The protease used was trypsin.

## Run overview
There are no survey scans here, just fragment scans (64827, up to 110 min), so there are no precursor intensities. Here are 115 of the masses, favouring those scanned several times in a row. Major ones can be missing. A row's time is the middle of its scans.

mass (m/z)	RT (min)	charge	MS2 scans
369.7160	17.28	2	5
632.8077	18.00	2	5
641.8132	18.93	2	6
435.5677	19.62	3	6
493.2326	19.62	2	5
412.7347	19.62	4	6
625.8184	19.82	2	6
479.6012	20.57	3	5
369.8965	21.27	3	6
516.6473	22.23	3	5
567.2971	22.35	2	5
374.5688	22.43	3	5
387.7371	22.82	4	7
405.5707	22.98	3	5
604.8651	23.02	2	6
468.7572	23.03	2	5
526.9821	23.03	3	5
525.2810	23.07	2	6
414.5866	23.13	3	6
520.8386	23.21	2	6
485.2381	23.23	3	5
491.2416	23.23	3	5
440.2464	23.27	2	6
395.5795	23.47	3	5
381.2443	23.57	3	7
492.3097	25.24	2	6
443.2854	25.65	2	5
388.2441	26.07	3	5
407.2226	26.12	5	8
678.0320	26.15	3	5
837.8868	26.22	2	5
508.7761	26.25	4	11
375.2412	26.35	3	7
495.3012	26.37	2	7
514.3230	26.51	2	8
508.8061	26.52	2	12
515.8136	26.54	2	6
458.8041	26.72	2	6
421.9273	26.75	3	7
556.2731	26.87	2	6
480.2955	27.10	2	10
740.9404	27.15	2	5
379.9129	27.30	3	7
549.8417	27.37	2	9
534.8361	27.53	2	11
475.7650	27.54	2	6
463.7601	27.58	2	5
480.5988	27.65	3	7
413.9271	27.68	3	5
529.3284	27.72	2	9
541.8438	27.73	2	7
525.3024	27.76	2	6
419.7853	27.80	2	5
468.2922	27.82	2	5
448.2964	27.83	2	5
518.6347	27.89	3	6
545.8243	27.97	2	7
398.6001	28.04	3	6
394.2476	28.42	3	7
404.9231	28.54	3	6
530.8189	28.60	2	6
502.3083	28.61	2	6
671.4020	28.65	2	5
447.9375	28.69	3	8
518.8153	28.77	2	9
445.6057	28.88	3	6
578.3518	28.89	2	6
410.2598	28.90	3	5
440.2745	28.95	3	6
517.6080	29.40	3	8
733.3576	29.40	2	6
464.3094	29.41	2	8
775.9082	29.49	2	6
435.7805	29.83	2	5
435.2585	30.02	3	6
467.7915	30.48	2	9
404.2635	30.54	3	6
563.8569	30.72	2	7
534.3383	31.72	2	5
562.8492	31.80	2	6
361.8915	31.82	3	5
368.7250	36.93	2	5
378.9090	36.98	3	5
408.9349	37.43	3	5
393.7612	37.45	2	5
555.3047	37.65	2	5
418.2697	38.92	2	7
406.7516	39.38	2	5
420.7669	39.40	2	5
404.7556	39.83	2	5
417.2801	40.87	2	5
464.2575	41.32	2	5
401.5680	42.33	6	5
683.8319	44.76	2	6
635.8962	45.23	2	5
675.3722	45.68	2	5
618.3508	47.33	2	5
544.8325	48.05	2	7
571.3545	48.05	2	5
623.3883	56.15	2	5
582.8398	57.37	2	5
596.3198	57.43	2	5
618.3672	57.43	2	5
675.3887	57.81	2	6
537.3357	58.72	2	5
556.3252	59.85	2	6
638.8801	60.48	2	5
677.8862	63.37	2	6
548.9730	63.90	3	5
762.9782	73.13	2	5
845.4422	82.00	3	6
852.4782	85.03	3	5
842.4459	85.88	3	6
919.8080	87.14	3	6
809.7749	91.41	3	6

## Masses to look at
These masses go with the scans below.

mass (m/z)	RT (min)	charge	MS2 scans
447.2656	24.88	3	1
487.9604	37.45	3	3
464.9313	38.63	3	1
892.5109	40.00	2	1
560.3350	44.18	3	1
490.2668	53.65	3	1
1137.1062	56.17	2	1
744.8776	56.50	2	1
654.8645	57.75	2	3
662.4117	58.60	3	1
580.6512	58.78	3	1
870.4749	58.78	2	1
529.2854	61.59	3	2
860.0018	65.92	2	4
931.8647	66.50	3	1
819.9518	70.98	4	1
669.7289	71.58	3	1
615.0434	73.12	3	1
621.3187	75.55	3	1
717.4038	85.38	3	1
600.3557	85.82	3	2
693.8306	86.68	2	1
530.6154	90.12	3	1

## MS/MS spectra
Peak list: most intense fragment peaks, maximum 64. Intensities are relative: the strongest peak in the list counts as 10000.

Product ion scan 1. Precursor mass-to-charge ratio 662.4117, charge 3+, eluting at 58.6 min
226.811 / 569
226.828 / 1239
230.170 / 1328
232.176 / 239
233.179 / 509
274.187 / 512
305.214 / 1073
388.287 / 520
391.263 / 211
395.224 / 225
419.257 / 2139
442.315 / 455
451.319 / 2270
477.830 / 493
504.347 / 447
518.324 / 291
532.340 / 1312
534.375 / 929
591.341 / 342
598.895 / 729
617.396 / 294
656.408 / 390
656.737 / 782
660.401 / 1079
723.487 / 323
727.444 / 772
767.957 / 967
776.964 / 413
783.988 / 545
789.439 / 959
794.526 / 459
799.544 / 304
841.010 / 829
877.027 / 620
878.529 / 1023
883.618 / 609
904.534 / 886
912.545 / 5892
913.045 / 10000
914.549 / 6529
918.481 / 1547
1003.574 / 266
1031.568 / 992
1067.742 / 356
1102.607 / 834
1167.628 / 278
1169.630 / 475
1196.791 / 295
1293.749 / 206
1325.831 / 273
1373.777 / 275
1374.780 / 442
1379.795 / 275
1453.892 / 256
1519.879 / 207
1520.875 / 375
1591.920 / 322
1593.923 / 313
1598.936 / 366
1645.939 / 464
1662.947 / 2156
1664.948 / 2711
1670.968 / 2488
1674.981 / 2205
Proposed peptide: (+304.21)-NIQEELAK(+304.21)K(+304.21) 99%
Labelled peaks: 451.319 y1; 419.257 b1; 918.481 b5; 532.340 b2; 660.401 b3; 305.214 tag ion; 1031.568 b6; 767.957 b8^2; 789.439 b4; 534.375 y4^2; 1102.607 b7; 656.737 parent-17^3; 727.444 y7^2; 598.895 y5^2; 883.618 y2; 783.988 y8^2; 477.830 y3^2; 442.315 y2^2; 504.347 a2; 656.408 parent-18^3; 1067.742 y4; 1196.791 y5; 1325.831 y6; 1003.574 a6; 1453.892 y7; 391.263 a1

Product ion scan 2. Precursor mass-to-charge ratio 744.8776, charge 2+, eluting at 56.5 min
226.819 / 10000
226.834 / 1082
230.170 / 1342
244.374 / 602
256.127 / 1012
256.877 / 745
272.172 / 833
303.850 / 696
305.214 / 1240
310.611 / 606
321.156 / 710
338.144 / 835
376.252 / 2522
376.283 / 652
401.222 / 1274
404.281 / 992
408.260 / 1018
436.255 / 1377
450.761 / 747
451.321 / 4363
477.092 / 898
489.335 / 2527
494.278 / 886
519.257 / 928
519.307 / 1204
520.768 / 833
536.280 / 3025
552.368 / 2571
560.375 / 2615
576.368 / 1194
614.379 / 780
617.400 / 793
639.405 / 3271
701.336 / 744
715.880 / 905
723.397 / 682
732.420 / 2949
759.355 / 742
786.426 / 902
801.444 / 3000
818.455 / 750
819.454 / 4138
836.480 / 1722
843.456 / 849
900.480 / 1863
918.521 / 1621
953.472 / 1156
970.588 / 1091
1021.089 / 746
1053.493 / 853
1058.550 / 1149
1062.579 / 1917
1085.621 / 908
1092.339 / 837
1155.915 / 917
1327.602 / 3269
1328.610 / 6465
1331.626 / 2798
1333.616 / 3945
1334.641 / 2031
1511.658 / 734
Proposed peptide: (+304.21)-MVGMTEPTYR 90%
Labelled peaks: 536.280 y4; 436.255 b1; 305.214 tag ion; 953.472 b6; 408.260 a1; 519.257 y4-17; 1053.493 y9; 321.156 y2-17; 723.397 b4
Probably co-isolated: (+304.21)-AIAGDSVSGLGTGGM(+15.99)STK(+304.21) (3+), giving 451.321 y1; 489.335 b2; 552.368 y2; 560.375 b3; 732.420 b5; 819.454 b6; 843.456 y5; 900.480 y6; 918.521 b7; 1058.550 y8

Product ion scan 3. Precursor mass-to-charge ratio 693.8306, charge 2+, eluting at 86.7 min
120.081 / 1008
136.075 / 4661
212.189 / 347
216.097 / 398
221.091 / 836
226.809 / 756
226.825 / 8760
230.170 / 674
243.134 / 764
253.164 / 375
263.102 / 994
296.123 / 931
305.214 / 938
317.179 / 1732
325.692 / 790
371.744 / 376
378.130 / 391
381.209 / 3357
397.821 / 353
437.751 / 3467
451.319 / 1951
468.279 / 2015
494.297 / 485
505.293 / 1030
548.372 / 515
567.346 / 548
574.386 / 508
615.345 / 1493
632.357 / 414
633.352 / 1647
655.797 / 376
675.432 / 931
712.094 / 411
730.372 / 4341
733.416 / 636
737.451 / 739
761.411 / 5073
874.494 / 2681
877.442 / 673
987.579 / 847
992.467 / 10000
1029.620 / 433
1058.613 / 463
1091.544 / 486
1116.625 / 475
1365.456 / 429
Proposed peptide: (+304.21)-YFDFDVYGG 99%
Labelled peaks: 992.467 b5; 136.075 immonium Y; 730.372 b3; 468.279 b1; 615.345 b2; 120.081 immonium F; 305.214 tag ion; 296.123 y3; 877.442 b4; 1091.544 b6; 378.130 int(DFD)

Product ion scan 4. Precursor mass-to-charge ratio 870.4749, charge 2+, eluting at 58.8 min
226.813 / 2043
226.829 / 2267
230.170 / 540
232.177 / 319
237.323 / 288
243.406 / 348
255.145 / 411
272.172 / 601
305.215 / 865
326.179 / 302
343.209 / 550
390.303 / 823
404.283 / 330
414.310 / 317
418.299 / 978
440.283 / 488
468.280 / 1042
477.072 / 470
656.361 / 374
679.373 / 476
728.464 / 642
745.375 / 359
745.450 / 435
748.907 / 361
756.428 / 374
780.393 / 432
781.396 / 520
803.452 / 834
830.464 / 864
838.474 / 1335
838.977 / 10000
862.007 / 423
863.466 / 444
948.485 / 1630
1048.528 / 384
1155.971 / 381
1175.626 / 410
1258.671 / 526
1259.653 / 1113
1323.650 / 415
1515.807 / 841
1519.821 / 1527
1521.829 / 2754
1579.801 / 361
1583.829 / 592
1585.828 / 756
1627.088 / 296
Proposed peptide: (+304.21)-LM(+15.99)NLPAPNPEAPR 99%
Labelled peaks: 948.485 y9; 838.474 parent-64^2; 418.299 b1; 305.215 tag ion; 390.303 a1; 728.464 b4-64; 272.172 y2; 343.209 y3; 679.373 b3; 780.393 y7; 255.145 y2-17; 1175.626 y11; 326.179 y3-17

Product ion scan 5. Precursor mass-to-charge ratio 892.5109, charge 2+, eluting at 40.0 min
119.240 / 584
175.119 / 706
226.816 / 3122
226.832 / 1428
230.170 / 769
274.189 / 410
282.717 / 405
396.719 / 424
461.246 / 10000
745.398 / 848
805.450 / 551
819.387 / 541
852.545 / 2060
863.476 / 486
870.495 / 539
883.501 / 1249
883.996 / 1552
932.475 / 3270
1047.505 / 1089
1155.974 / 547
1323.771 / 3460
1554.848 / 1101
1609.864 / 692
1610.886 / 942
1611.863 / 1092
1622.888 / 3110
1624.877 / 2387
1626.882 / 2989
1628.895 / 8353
Proposed peptide: (+304.21)-K(+304.21)DLTAADGQTR 99%
Labelled peaks: 461.246 y4; 1323.771 b7; 932.475 y9; 852.545 b2; 883.996 parent-17^2; 883.501 parent-18^2; 1047.505 y10; 175.119 y1; 805.450 b10^2; 819.387 y8

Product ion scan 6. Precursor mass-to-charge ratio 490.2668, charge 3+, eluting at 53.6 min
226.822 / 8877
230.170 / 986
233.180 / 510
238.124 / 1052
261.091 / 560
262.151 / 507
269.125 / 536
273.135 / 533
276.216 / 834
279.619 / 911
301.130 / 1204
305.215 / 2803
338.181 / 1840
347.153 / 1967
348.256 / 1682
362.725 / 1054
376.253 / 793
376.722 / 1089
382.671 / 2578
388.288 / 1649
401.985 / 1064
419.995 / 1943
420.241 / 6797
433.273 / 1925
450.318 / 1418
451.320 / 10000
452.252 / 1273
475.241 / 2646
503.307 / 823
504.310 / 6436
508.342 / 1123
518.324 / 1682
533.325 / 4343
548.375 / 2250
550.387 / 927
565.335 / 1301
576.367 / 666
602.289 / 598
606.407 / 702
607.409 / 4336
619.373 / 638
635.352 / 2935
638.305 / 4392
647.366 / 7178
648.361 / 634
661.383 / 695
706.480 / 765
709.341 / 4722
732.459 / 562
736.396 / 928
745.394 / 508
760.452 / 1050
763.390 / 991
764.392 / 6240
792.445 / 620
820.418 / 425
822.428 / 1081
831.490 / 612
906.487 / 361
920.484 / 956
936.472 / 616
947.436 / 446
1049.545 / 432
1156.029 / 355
Proposed peptide: (+304.21)-DINLAYHYR 95%
Labelled peaks: 647.366 b3; 420.241 b1; 709.341 y5; 638.305 y4; 533.325 b2; 305.215 tag ion; 475.241 y3; 338.181 y2; 822.428 y6; 238.124 y3^2; 760.452 b4; 619.373 a3; 936.472 y7; 831.490 b5; 732.459 a4; 1049.545 y8
Probably co-isolated: (+304.21)-QAMEVGVK(+304.21) (3+), giving 451.320 y1; 504.310 b2; 550.387 y2; 607.409 y3; 635.352 b3; 706.480 y4; 764.392 b4; 920.484 b6

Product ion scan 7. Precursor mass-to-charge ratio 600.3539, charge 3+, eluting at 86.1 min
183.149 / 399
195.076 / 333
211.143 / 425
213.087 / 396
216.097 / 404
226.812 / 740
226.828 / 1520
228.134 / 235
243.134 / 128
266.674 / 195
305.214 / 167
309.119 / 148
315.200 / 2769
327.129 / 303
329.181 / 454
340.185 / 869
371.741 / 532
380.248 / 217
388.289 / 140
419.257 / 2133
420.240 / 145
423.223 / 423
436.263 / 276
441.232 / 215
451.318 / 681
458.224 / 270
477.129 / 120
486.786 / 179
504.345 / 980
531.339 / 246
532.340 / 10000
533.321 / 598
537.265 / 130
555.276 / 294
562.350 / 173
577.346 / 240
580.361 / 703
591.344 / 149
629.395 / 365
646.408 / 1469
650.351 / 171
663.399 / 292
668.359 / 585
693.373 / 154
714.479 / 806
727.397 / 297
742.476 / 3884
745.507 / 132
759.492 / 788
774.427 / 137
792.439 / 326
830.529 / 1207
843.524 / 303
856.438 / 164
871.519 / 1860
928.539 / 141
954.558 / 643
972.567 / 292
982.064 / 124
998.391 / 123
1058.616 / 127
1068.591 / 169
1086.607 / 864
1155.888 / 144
Proposed peptide: (+304.21)-DILLAIEM(+15.99)EK(+304.21) 90%
Labelled peaks: 646.408 b3; 830.529 b5; 759.492 b4; 580.361 y2; 451.318 y1; 533.321 b2; 792.439 y4-64; 727.397 y3; 663.399 y3-64; 562.350 y2-18; 305.214 tag ion; 856.438 y4; 420.240 b1

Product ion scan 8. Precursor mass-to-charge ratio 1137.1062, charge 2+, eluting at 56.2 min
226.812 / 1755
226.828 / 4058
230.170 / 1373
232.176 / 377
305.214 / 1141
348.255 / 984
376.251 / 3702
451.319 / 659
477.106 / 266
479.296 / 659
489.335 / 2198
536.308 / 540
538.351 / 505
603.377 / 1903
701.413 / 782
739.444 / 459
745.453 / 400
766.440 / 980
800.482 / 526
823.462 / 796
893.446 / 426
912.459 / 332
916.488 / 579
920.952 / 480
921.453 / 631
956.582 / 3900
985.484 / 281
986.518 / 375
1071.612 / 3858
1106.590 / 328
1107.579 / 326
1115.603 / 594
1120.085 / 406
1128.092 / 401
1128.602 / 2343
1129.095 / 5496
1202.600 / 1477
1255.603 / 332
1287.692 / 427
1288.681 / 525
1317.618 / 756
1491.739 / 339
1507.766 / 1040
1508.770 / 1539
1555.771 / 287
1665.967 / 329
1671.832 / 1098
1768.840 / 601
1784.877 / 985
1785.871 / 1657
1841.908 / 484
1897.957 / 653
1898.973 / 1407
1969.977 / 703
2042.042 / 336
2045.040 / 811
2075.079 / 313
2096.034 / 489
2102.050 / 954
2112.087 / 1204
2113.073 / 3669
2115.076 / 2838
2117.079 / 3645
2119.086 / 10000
Proposed peptide: (+304.21)-AINYGYTDDRVYSK(+304.21) 99%
Labelled peaks: 956.582 y5; 1071.612 y6; 376.251 b1; 489.335 b2; 603.377 b3; 1785.871 y12 isotope; 1508.770 y10 isotope; 1202.600 b8; 1898.973 y13 isotope; 305.214 tag ion; 1507.766 y10; 1784.877 y12; 348.255 a1; 766.440 b4; 823.462 b5; 701.413 y3; 1317.618 b9; 451.319 y1; 1897.957 y13; 800.482 y4; 538.351 y2; 1287.692 y8; 1128.092 parent-18^2; 986.518 b6; 1555.771 b11-17

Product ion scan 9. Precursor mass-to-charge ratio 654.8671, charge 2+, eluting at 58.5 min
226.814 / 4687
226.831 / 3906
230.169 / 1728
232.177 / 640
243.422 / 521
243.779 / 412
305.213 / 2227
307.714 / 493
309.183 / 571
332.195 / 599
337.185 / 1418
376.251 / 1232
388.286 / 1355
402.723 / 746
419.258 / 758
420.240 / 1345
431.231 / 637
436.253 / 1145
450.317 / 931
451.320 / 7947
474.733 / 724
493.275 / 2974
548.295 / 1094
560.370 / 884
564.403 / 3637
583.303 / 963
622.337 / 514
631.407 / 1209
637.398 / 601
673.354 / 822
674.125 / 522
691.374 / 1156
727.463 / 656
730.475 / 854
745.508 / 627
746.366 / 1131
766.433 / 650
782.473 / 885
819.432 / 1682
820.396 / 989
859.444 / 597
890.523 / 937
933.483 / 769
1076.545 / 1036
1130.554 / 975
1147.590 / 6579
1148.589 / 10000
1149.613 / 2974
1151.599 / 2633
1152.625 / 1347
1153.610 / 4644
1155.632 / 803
Proposed peptide: (+304.21)-ALAAVGSMER 90%
Labelled peaks: 305.213 tag ion; 376.251 b1; 631.407 b4; 820.396 y8; 560.370 b3; 730.475 b5; 933.483 y9

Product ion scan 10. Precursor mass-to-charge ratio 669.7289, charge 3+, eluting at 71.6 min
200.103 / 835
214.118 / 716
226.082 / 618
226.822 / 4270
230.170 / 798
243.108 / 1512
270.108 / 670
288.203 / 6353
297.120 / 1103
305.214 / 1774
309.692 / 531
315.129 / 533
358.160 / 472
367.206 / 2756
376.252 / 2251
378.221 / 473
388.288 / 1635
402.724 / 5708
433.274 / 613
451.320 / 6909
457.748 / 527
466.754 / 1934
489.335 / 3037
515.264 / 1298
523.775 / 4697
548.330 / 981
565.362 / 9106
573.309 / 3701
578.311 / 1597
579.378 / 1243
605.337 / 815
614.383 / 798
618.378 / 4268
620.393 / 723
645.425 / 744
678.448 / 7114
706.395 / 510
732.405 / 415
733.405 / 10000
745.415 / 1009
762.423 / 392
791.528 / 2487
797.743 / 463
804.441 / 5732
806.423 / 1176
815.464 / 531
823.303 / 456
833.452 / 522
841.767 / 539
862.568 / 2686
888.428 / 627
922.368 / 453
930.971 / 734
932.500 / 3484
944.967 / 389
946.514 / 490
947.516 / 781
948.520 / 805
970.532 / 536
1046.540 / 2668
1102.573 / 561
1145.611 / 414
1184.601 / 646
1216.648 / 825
Proposed peptide: (+304.21)-ALEDAQNVAILNK(+304.21) 99%
Labelled peaks: 733.405 b4; 565.362 y2; 678.448 y3; 451.320 y1; 804.441 b5; 618.378 b3; 932.500 b6; 489.335 b2; 862.568 y5; 1046.540 b7; 791.528 y4; 376.252 b1; 305.214 tag ion; 243.108 int(QN); 200.103 int(AQ); 1216.648 b9; 214.118 int(NV); 315.129 int(DAQ); 358.160 int(LED); 1145.611 b8

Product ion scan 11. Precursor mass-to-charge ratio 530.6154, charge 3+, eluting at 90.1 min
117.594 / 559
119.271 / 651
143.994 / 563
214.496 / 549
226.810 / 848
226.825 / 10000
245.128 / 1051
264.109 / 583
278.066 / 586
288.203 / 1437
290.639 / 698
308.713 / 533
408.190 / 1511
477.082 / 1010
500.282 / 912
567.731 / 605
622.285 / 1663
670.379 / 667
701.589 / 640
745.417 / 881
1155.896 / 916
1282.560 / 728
Proposed peptide: no confident match

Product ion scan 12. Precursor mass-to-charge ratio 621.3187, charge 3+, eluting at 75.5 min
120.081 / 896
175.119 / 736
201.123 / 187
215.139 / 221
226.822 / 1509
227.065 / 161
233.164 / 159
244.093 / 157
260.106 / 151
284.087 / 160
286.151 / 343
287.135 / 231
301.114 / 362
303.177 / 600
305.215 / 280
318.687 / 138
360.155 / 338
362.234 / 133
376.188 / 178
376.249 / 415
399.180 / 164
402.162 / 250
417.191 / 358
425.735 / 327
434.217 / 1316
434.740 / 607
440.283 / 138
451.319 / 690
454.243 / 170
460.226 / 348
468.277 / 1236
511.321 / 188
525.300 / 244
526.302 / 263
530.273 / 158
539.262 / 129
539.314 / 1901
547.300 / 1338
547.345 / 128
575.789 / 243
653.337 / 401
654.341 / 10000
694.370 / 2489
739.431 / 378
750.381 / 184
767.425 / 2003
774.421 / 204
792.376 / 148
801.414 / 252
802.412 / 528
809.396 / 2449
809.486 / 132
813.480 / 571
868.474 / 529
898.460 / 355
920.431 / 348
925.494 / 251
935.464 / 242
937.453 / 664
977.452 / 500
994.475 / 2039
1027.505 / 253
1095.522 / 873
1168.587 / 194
Proposed peptide: (+304.21)-YADITGQDFLMQR 99%
Labelled peaks: 654.341 b3; 694.370 y5; 809.396 y6; 994.475 y8; 767.425 b4; 539.314 b2; 547.300 y4; 434.217 y3; 468.277 b1; 120.081 immonium F; 1095.522 y9; 175.119 y1; 937.453 y7; 303.177 y2; 868.474 b5; 977.452 y8-17; 739.431 a4; 301.114 int(GQD); 417.191 y3-17; 920.431 y7-17; 460.226 y7-18^2; 286.151 y2-17; 305.215 tag ion; 925.494 b6; 402.162 int(TGQD); 287.135 int(TGQ); 215.139 int(IT); 1168.587 b8; 511.321 a2; 376.188 int(DFL); 530.273 y4-17; 244.093 int(QD); 260.106 int(MQ); 792.376 y6-17; 440.283 a1; 539.262 y9-18^2

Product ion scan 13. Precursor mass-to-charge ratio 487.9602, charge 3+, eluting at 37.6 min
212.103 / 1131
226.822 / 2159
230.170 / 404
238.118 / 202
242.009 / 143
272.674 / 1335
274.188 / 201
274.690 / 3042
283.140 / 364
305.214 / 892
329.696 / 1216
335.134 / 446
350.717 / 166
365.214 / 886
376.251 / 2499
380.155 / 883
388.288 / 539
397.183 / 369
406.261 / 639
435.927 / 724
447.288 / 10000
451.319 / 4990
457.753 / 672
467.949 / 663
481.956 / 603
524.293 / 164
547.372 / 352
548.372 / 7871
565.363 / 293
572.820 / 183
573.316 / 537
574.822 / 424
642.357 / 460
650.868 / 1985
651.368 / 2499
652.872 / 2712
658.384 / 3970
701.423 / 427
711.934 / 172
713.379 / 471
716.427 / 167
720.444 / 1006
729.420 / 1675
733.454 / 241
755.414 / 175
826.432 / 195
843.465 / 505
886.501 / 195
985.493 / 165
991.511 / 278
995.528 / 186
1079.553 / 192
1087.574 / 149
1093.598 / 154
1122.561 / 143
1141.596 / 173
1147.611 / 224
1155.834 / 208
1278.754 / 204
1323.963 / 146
Proposed peptide: (+304.21)-AAPNANAPK(+304.21) 99%
Labelled peaks: 447.288 b2; 548.372 y2; 451.319 y1; 658.384 b4; 274.690 y2^2; 376.251 b1; 729.420 b5; 212.103 int(PN); 305.214 tag ion; 481.956 parent-18^3; 843.465 b6; 701.423 a5; 397.183 int(PNAN); 283.140 int(APN); 733.454 y4; 826.432 b6-17; 716.427 y4-17

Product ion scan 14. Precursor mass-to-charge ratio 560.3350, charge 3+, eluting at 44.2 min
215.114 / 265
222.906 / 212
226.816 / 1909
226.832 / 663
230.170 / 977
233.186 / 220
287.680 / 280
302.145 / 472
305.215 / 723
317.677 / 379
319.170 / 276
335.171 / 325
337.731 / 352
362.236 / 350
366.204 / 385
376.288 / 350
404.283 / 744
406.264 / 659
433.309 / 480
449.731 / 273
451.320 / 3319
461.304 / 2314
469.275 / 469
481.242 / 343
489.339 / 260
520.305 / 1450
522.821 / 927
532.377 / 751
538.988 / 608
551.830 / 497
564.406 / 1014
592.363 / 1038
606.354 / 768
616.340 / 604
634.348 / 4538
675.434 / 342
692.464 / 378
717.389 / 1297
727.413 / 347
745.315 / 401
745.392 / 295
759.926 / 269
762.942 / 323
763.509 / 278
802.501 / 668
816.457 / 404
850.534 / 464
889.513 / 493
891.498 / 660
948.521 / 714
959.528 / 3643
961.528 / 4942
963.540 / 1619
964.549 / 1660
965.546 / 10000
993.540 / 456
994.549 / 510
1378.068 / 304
Proposed peptide: none found
Part of the spectrum fits: (+304.21)-VTSPISGR (2+), giving 319.170 y3; 592.363 b3; 616.340 y6; 717.389 y7; 802.501 b5

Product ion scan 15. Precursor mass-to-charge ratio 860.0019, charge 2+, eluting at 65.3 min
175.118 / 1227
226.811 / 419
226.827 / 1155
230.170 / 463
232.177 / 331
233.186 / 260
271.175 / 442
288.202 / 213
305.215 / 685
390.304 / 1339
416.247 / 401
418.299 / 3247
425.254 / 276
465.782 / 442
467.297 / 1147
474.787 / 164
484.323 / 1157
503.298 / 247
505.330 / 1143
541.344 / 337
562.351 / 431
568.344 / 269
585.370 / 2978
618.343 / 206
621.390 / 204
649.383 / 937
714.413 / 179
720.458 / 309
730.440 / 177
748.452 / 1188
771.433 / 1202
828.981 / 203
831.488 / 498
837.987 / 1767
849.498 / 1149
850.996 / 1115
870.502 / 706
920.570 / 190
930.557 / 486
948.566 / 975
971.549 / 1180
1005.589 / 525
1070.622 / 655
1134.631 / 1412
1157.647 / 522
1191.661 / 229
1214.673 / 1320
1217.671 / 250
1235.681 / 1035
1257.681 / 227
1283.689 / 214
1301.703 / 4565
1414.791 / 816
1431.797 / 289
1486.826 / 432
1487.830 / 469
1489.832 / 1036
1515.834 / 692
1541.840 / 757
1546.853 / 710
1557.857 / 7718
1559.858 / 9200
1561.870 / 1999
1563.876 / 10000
Proposed peptide: (+304.21)-LSGSVTVGETPVIR 99%
Labelled peaks: 1301.703 y13; 418.299 b1; 585.370 y5; 1134.631 b9; 390.304 a1; 1214.673 y12; 175.118 y1; 771.433 y7; 748.452 b5; 971.549 y9; 484.323 y4; 849.498 b6; 467.297 y4-17; 505.330 b2; 850.996 parent-18^2; 1235.681 b10; 948.566 b7; 649.383 b4; 870.502 y8; 305.215 tag ion; 1070.622 y10; 1005.589 b8; 1157.647 y11; 831.488 b6-18; 930.557 b7-18; 271.175 y2-17; 562.351 b3; 720.458 a5; 1431.797 b12; 568.344 y5-17; 1217.671 b10-18; 1283.689 y13-18; 288.202 y2; 621.390 a4; 920.570 a7; 714.413 y6; 730.440 b5-18

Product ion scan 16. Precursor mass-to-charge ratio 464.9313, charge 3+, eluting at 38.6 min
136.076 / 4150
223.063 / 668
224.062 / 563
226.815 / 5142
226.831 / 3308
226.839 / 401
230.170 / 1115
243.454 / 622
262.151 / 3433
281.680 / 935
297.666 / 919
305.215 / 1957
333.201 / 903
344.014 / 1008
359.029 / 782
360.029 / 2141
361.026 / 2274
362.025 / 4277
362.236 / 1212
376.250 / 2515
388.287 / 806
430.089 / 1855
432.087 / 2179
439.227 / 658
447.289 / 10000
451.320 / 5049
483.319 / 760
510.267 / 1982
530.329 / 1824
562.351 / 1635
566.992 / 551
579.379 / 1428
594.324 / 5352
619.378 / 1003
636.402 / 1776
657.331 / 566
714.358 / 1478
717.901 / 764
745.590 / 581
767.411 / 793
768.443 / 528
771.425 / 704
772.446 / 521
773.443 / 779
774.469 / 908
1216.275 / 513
Proposed peptide: (+304.21)-AAM(+15.99)YGQK(+304.21) 99%
Labelled peaks: 447.289 b2; 594.324 b3; 451.320 y1; 136.076 immonium Y; 376.250 b1; 305.215 tag ion; 530.329 b3-64; 636.402 y3; 562.351 y2-17; 579.379 y2; 619.378 y3-17; 281.680 y2-17^2

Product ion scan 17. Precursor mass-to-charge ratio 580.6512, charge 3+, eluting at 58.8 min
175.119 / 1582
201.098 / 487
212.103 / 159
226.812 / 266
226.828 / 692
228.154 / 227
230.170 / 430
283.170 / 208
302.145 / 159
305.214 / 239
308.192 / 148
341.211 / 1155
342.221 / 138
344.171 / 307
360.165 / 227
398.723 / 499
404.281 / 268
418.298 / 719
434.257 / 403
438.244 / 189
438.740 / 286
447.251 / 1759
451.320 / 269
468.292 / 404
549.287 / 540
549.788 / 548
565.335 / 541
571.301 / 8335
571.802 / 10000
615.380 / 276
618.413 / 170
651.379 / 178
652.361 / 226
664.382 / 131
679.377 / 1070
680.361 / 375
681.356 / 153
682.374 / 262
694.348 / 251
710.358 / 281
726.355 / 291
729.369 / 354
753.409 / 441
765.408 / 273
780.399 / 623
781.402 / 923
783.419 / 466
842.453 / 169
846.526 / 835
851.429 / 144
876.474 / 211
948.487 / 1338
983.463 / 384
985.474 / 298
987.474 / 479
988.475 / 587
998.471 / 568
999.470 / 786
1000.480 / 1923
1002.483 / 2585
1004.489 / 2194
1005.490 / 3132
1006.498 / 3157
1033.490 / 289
Same neutral mass as scan 4, in a different charge state and at about the same time. The peaks in common include scan 4's b1, b3, y7 and y9.
Proposed peptide: (+304.21)-LM(+15.99)NLPAPNPEAPR 90%
Labelled peaks: 175.119 y1; 948.487 y9; 679.377 b3; 418.298 b1; 780.399 y7; 565.335 b2; 615.380 b3-64; 305.214 tag ion; 651.379 a3; 851.429 y8

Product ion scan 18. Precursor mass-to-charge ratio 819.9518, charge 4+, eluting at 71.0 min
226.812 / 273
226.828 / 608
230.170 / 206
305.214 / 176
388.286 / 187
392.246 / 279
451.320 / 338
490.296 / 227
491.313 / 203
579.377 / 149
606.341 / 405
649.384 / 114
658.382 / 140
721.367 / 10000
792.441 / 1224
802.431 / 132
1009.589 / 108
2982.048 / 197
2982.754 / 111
Proposed peptide: (+304.21)-NAPATNGGADSPYTQVVVGDIPLK(+304.21)QR 60% / (+304.21)-SDVGSGGFK(+304.21)PLGNRM(+15.99)MGRPEQK(+304.21) 10%
Labelled peaks under the best match: 490.296 b2; 305.214 tag ion; 658.382 b4

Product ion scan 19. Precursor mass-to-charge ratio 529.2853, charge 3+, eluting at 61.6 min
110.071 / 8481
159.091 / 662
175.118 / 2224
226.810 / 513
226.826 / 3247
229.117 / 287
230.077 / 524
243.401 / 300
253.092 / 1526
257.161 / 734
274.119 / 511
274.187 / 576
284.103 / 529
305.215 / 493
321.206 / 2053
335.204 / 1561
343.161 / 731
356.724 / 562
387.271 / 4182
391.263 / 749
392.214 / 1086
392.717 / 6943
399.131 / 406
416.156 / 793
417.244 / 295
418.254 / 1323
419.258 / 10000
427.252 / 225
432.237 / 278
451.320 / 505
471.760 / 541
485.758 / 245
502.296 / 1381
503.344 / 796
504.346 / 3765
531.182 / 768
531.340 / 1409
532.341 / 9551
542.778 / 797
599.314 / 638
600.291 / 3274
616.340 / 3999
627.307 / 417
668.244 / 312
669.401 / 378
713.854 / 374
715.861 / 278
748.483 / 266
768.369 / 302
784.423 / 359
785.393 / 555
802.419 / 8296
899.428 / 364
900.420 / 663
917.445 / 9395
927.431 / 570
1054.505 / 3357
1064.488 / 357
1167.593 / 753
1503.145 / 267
Proposed peptide: (+304.21)-NIHDWNDLVR 99%
Labelled peaks: 419.258 b1; 532.341 b2; 917.445 y7; 110.071 immonium H; 802.419 y6; 392.717 b4^2; 387.271 y3; 616.340 y5; 504.346 a2; 1054.505 y8; 600.291 b7^2; 175.118 y1; 335.204 b3^2; 253.092 int(HD); 502.296 y4; 542.778 b6^2; 416.156 int(DWN); 531.182 int(DWND); 1167.593 y9; 391.263 a1; 257.161 y2-17; 343.161 int(NDL); 900.420 y7-17; 159.091 immonium W; 599.314 y5-17; 274.187 y2; 785.393 y6-17; 230.077 int(ND); 305.215 tag ion; 669.401 b3; 899.428 y7-18; 784.423 b4; 229.117 int(DL); 485.758 b5^2

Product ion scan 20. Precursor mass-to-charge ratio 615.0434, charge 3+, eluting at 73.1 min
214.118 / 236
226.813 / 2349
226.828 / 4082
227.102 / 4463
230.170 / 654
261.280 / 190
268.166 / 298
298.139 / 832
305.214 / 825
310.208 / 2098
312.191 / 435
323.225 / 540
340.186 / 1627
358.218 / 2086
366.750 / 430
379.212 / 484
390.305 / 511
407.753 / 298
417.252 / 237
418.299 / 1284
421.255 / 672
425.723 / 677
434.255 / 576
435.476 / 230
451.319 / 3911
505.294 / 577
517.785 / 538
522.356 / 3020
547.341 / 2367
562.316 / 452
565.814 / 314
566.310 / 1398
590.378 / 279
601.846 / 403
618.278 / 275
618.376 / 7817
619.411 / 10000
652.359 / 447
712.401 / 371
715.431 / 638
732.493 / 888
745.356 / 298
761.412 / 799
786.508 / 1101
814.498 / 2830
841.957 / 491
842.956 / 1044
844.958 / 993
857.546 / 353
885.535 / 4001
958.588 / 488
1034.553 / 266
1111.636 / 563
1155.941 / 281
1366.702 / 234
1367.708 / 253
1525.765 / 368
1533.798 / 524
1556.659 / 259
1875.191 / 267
Proposed peptide: (+304.21)-LQ(+0.98)APVAPELPAK(+304.21) 99%
Labelled peaks: 619.411 y3; 618.376 b3; 227.102 int(PE); 885.535 b6; 451.319 y1; 522.356 y2; 814.498 b5; 547.341 b2; 310.208 y3^2; 340.186 int(PEL); 418.299 b1; 786.508 a5; 732.493 y4; 298.139 int(Q(+0.98)AP); 305.214 tag ion; 715.431 b4; 1111.636 b8; 390.305 a1; 958.588 y6; 366.750 y4^2; 857.546 a6; 268.166 int(APV); 590.378 a3

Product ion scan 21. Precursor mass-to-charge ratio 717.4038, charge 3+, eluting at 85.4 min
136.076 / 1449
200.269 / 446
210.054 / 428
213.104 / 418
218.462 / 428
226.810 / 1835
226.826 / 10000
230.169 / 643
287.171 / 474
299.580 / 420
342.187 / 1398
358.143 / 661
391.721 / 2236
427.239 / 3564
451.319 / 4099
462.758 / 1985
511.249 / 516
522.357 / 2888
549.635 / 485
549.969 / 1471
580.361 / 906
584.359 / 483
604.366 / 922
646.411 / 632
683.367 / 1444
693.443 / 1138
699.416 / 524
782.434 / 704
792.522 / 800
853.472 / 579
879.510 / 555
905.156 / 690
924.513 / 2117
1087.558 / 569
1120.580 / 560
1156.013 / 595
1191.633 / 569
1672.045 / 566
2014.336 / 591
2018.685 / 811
Proposed peptide: (+304.21)-SYQVAAYLADEIAK(+304.21) 99%
Labelled peaks: 451.319 y1; 522.357 y2; 924.513 b6; 136.076 immonium Y; 683.367 b3; 782.434 b4; 853.472 b5; 879.510 y5

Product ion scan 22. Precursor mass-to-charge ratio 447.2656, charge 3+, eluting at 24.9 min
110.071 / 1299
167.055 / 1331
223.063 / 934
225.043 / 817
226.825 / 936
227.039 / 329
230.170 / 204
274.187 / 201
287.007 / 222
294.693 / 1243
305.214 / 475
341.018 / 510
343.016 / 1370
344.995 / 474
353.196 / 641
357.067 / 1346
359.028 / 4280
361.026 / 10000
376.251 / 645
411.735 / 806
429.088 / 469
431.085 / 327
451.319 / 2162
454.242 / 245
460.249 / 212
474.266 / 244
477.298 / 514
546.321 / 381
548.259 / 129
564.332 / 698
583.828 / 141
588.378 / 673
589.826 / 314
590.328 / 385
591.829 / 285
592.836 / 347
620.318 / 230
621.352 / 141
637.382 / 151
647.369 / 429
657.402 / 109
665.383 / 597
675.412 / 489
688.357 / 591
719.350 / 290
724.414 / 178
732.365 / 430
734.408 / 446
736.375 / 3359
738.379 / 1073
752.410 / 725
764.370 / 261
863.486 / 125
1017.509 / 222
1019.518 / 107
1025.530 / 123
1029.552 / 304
Proposed peptide: (+304.21)-ATSTSHK(+304.21) 99%
Labelled peaks: 451.319 y1; 110.071 immonium H; 294.693 y2^2; 752.410 b5; 564.332 b3; 588.378 y2; 376.251 b1; 665.383 b4; 477.298 b2; 675.412 y3; 305.214 tag ion; 647.369 b4-18; 546.321 b3-18; 724.414 a5; 637.382 a4; 863.486 y5; 657.402 y3-18

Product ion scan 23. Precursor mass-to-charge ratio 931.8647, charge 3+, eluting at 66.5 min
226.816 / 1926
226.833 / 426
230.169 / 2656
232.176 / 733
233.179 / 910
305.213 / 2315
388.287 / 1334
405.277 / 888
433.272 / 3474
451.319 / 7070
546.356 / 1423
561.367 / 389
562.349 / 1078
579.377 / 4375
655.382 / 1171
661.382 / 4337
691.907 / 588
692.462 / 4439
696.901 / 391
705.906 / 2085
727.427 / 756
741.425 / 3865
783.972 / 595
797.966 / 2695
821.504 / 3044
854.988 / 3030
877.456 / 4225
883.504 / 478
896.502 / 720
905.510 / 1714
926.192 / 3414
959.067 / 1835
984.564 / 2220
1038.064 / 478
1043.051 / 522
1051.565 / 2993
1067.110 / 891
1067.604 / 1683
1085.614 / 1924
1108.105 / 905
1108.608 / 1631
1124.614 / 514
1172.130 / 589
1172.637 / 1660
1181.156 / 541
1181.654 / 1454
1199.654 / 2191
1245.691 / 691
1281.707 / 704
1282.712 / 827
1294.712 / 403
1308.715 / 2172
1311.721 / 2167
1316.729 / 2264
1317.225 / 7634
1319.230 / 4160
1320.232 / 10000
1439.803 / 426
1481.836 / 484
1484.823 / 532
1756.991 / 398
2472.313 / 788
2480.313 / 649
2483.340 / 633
Proposed peptide: (+304.21)-QLDTDK(+304.21)TALNTYELQK(+304.21) 99%
Labelled peaks: 451.319 y1; 692.462 y3; 579.377 y2; 661.382 b3; 877.456 b5; 741.425 b8^2; 433.272 b1; 926.192 parent-17^3; 821.504 y4; 854.988 b10^2; 1051.565 b13^2; 797.966 b9^2; 305.213 tag ion; 984.564 y5; 1199.654 y7; 705.906 b7^2; 1085.614 y6; 959.067 y11^2; 905.510 b11^2; 1067.604 y6-18; 1172.637 y15-17^2; 1108.608 b14^2 isotope; 1181.654 y7-18; 546.356 b2; 655.382 b6^2; 562.349 y2-17; 1108.105 b14^2; 1067.110 y13^2; 405.277 a1; 896.502 b11-18^2; 1172.130 b15^2; 1181.156 y15^2; 1484.823 y10; 1043.051 b13-17^2; 1124.614 y14^2; 1481.836 b8; 696.901 b7-18^2; 561.367 y2-18

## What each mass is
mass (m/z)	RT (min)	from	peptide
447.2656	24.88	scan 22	(+304.21)-ATSTSHK(+304.21)
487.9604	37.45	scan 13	(+304.21)-AAPNANAPK(+304.21)
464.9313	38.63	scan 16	(+304.21)-AAM(+15.99)YGQK(+304.21)
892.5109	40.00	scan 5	(+304.21)-K(+304.21)DLTAADGQTR
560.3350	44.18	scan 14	unassigned
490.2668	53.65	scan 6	(+304.21)-DINLAYHYR
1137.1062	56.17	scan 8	(+304.21)-AINYGYTDDRVYSK(+304.21)
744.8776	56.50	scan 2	(+304.21)-MVGMTEPTYR
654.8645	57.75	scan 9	(+304.21)-ALAAVGSMER
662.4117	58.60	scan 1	(+304.21)-NIQEELAK(+304.21)K(+304.21)
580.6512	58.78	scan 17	(+304.21)-LM(+15.99)NLPAPNPEAPR
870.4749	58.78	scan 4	(+304.21)-LM(+15.99)NLPAPNPEAPR
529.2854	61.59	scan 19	(+304.21)-NIHDWNDLVR
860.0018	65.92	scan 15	(+304.21)-LSGSVTVGETPVIR
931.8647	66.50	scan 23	(+304.21)-QLDTDK(+304.21)TALNTYELQK(+304.21)
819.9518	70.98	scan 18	(+304.21)-NAPATNGGADSPYTQVVVGDIPLK(+304.21)QR (uncertain)
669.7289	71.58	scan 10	(+304.21)-ALEDAQNVAILNK(+304.21)
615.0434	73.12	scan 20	(+304.21)-LQ(+0.98)APVAPELPAK(+304.21)
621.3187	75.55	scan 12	(+304.21)-YADITGQDFLMQR
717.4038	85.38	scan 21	(+304.21)-SYQVAAYLADEIAK(+304.21)
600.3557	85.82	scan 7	(+304.21)-DILLAIEM(+15.99)EK(+304.21)
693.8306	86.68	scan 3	(+304.21)-YFDFDVYGG
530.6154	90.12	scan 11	unassigned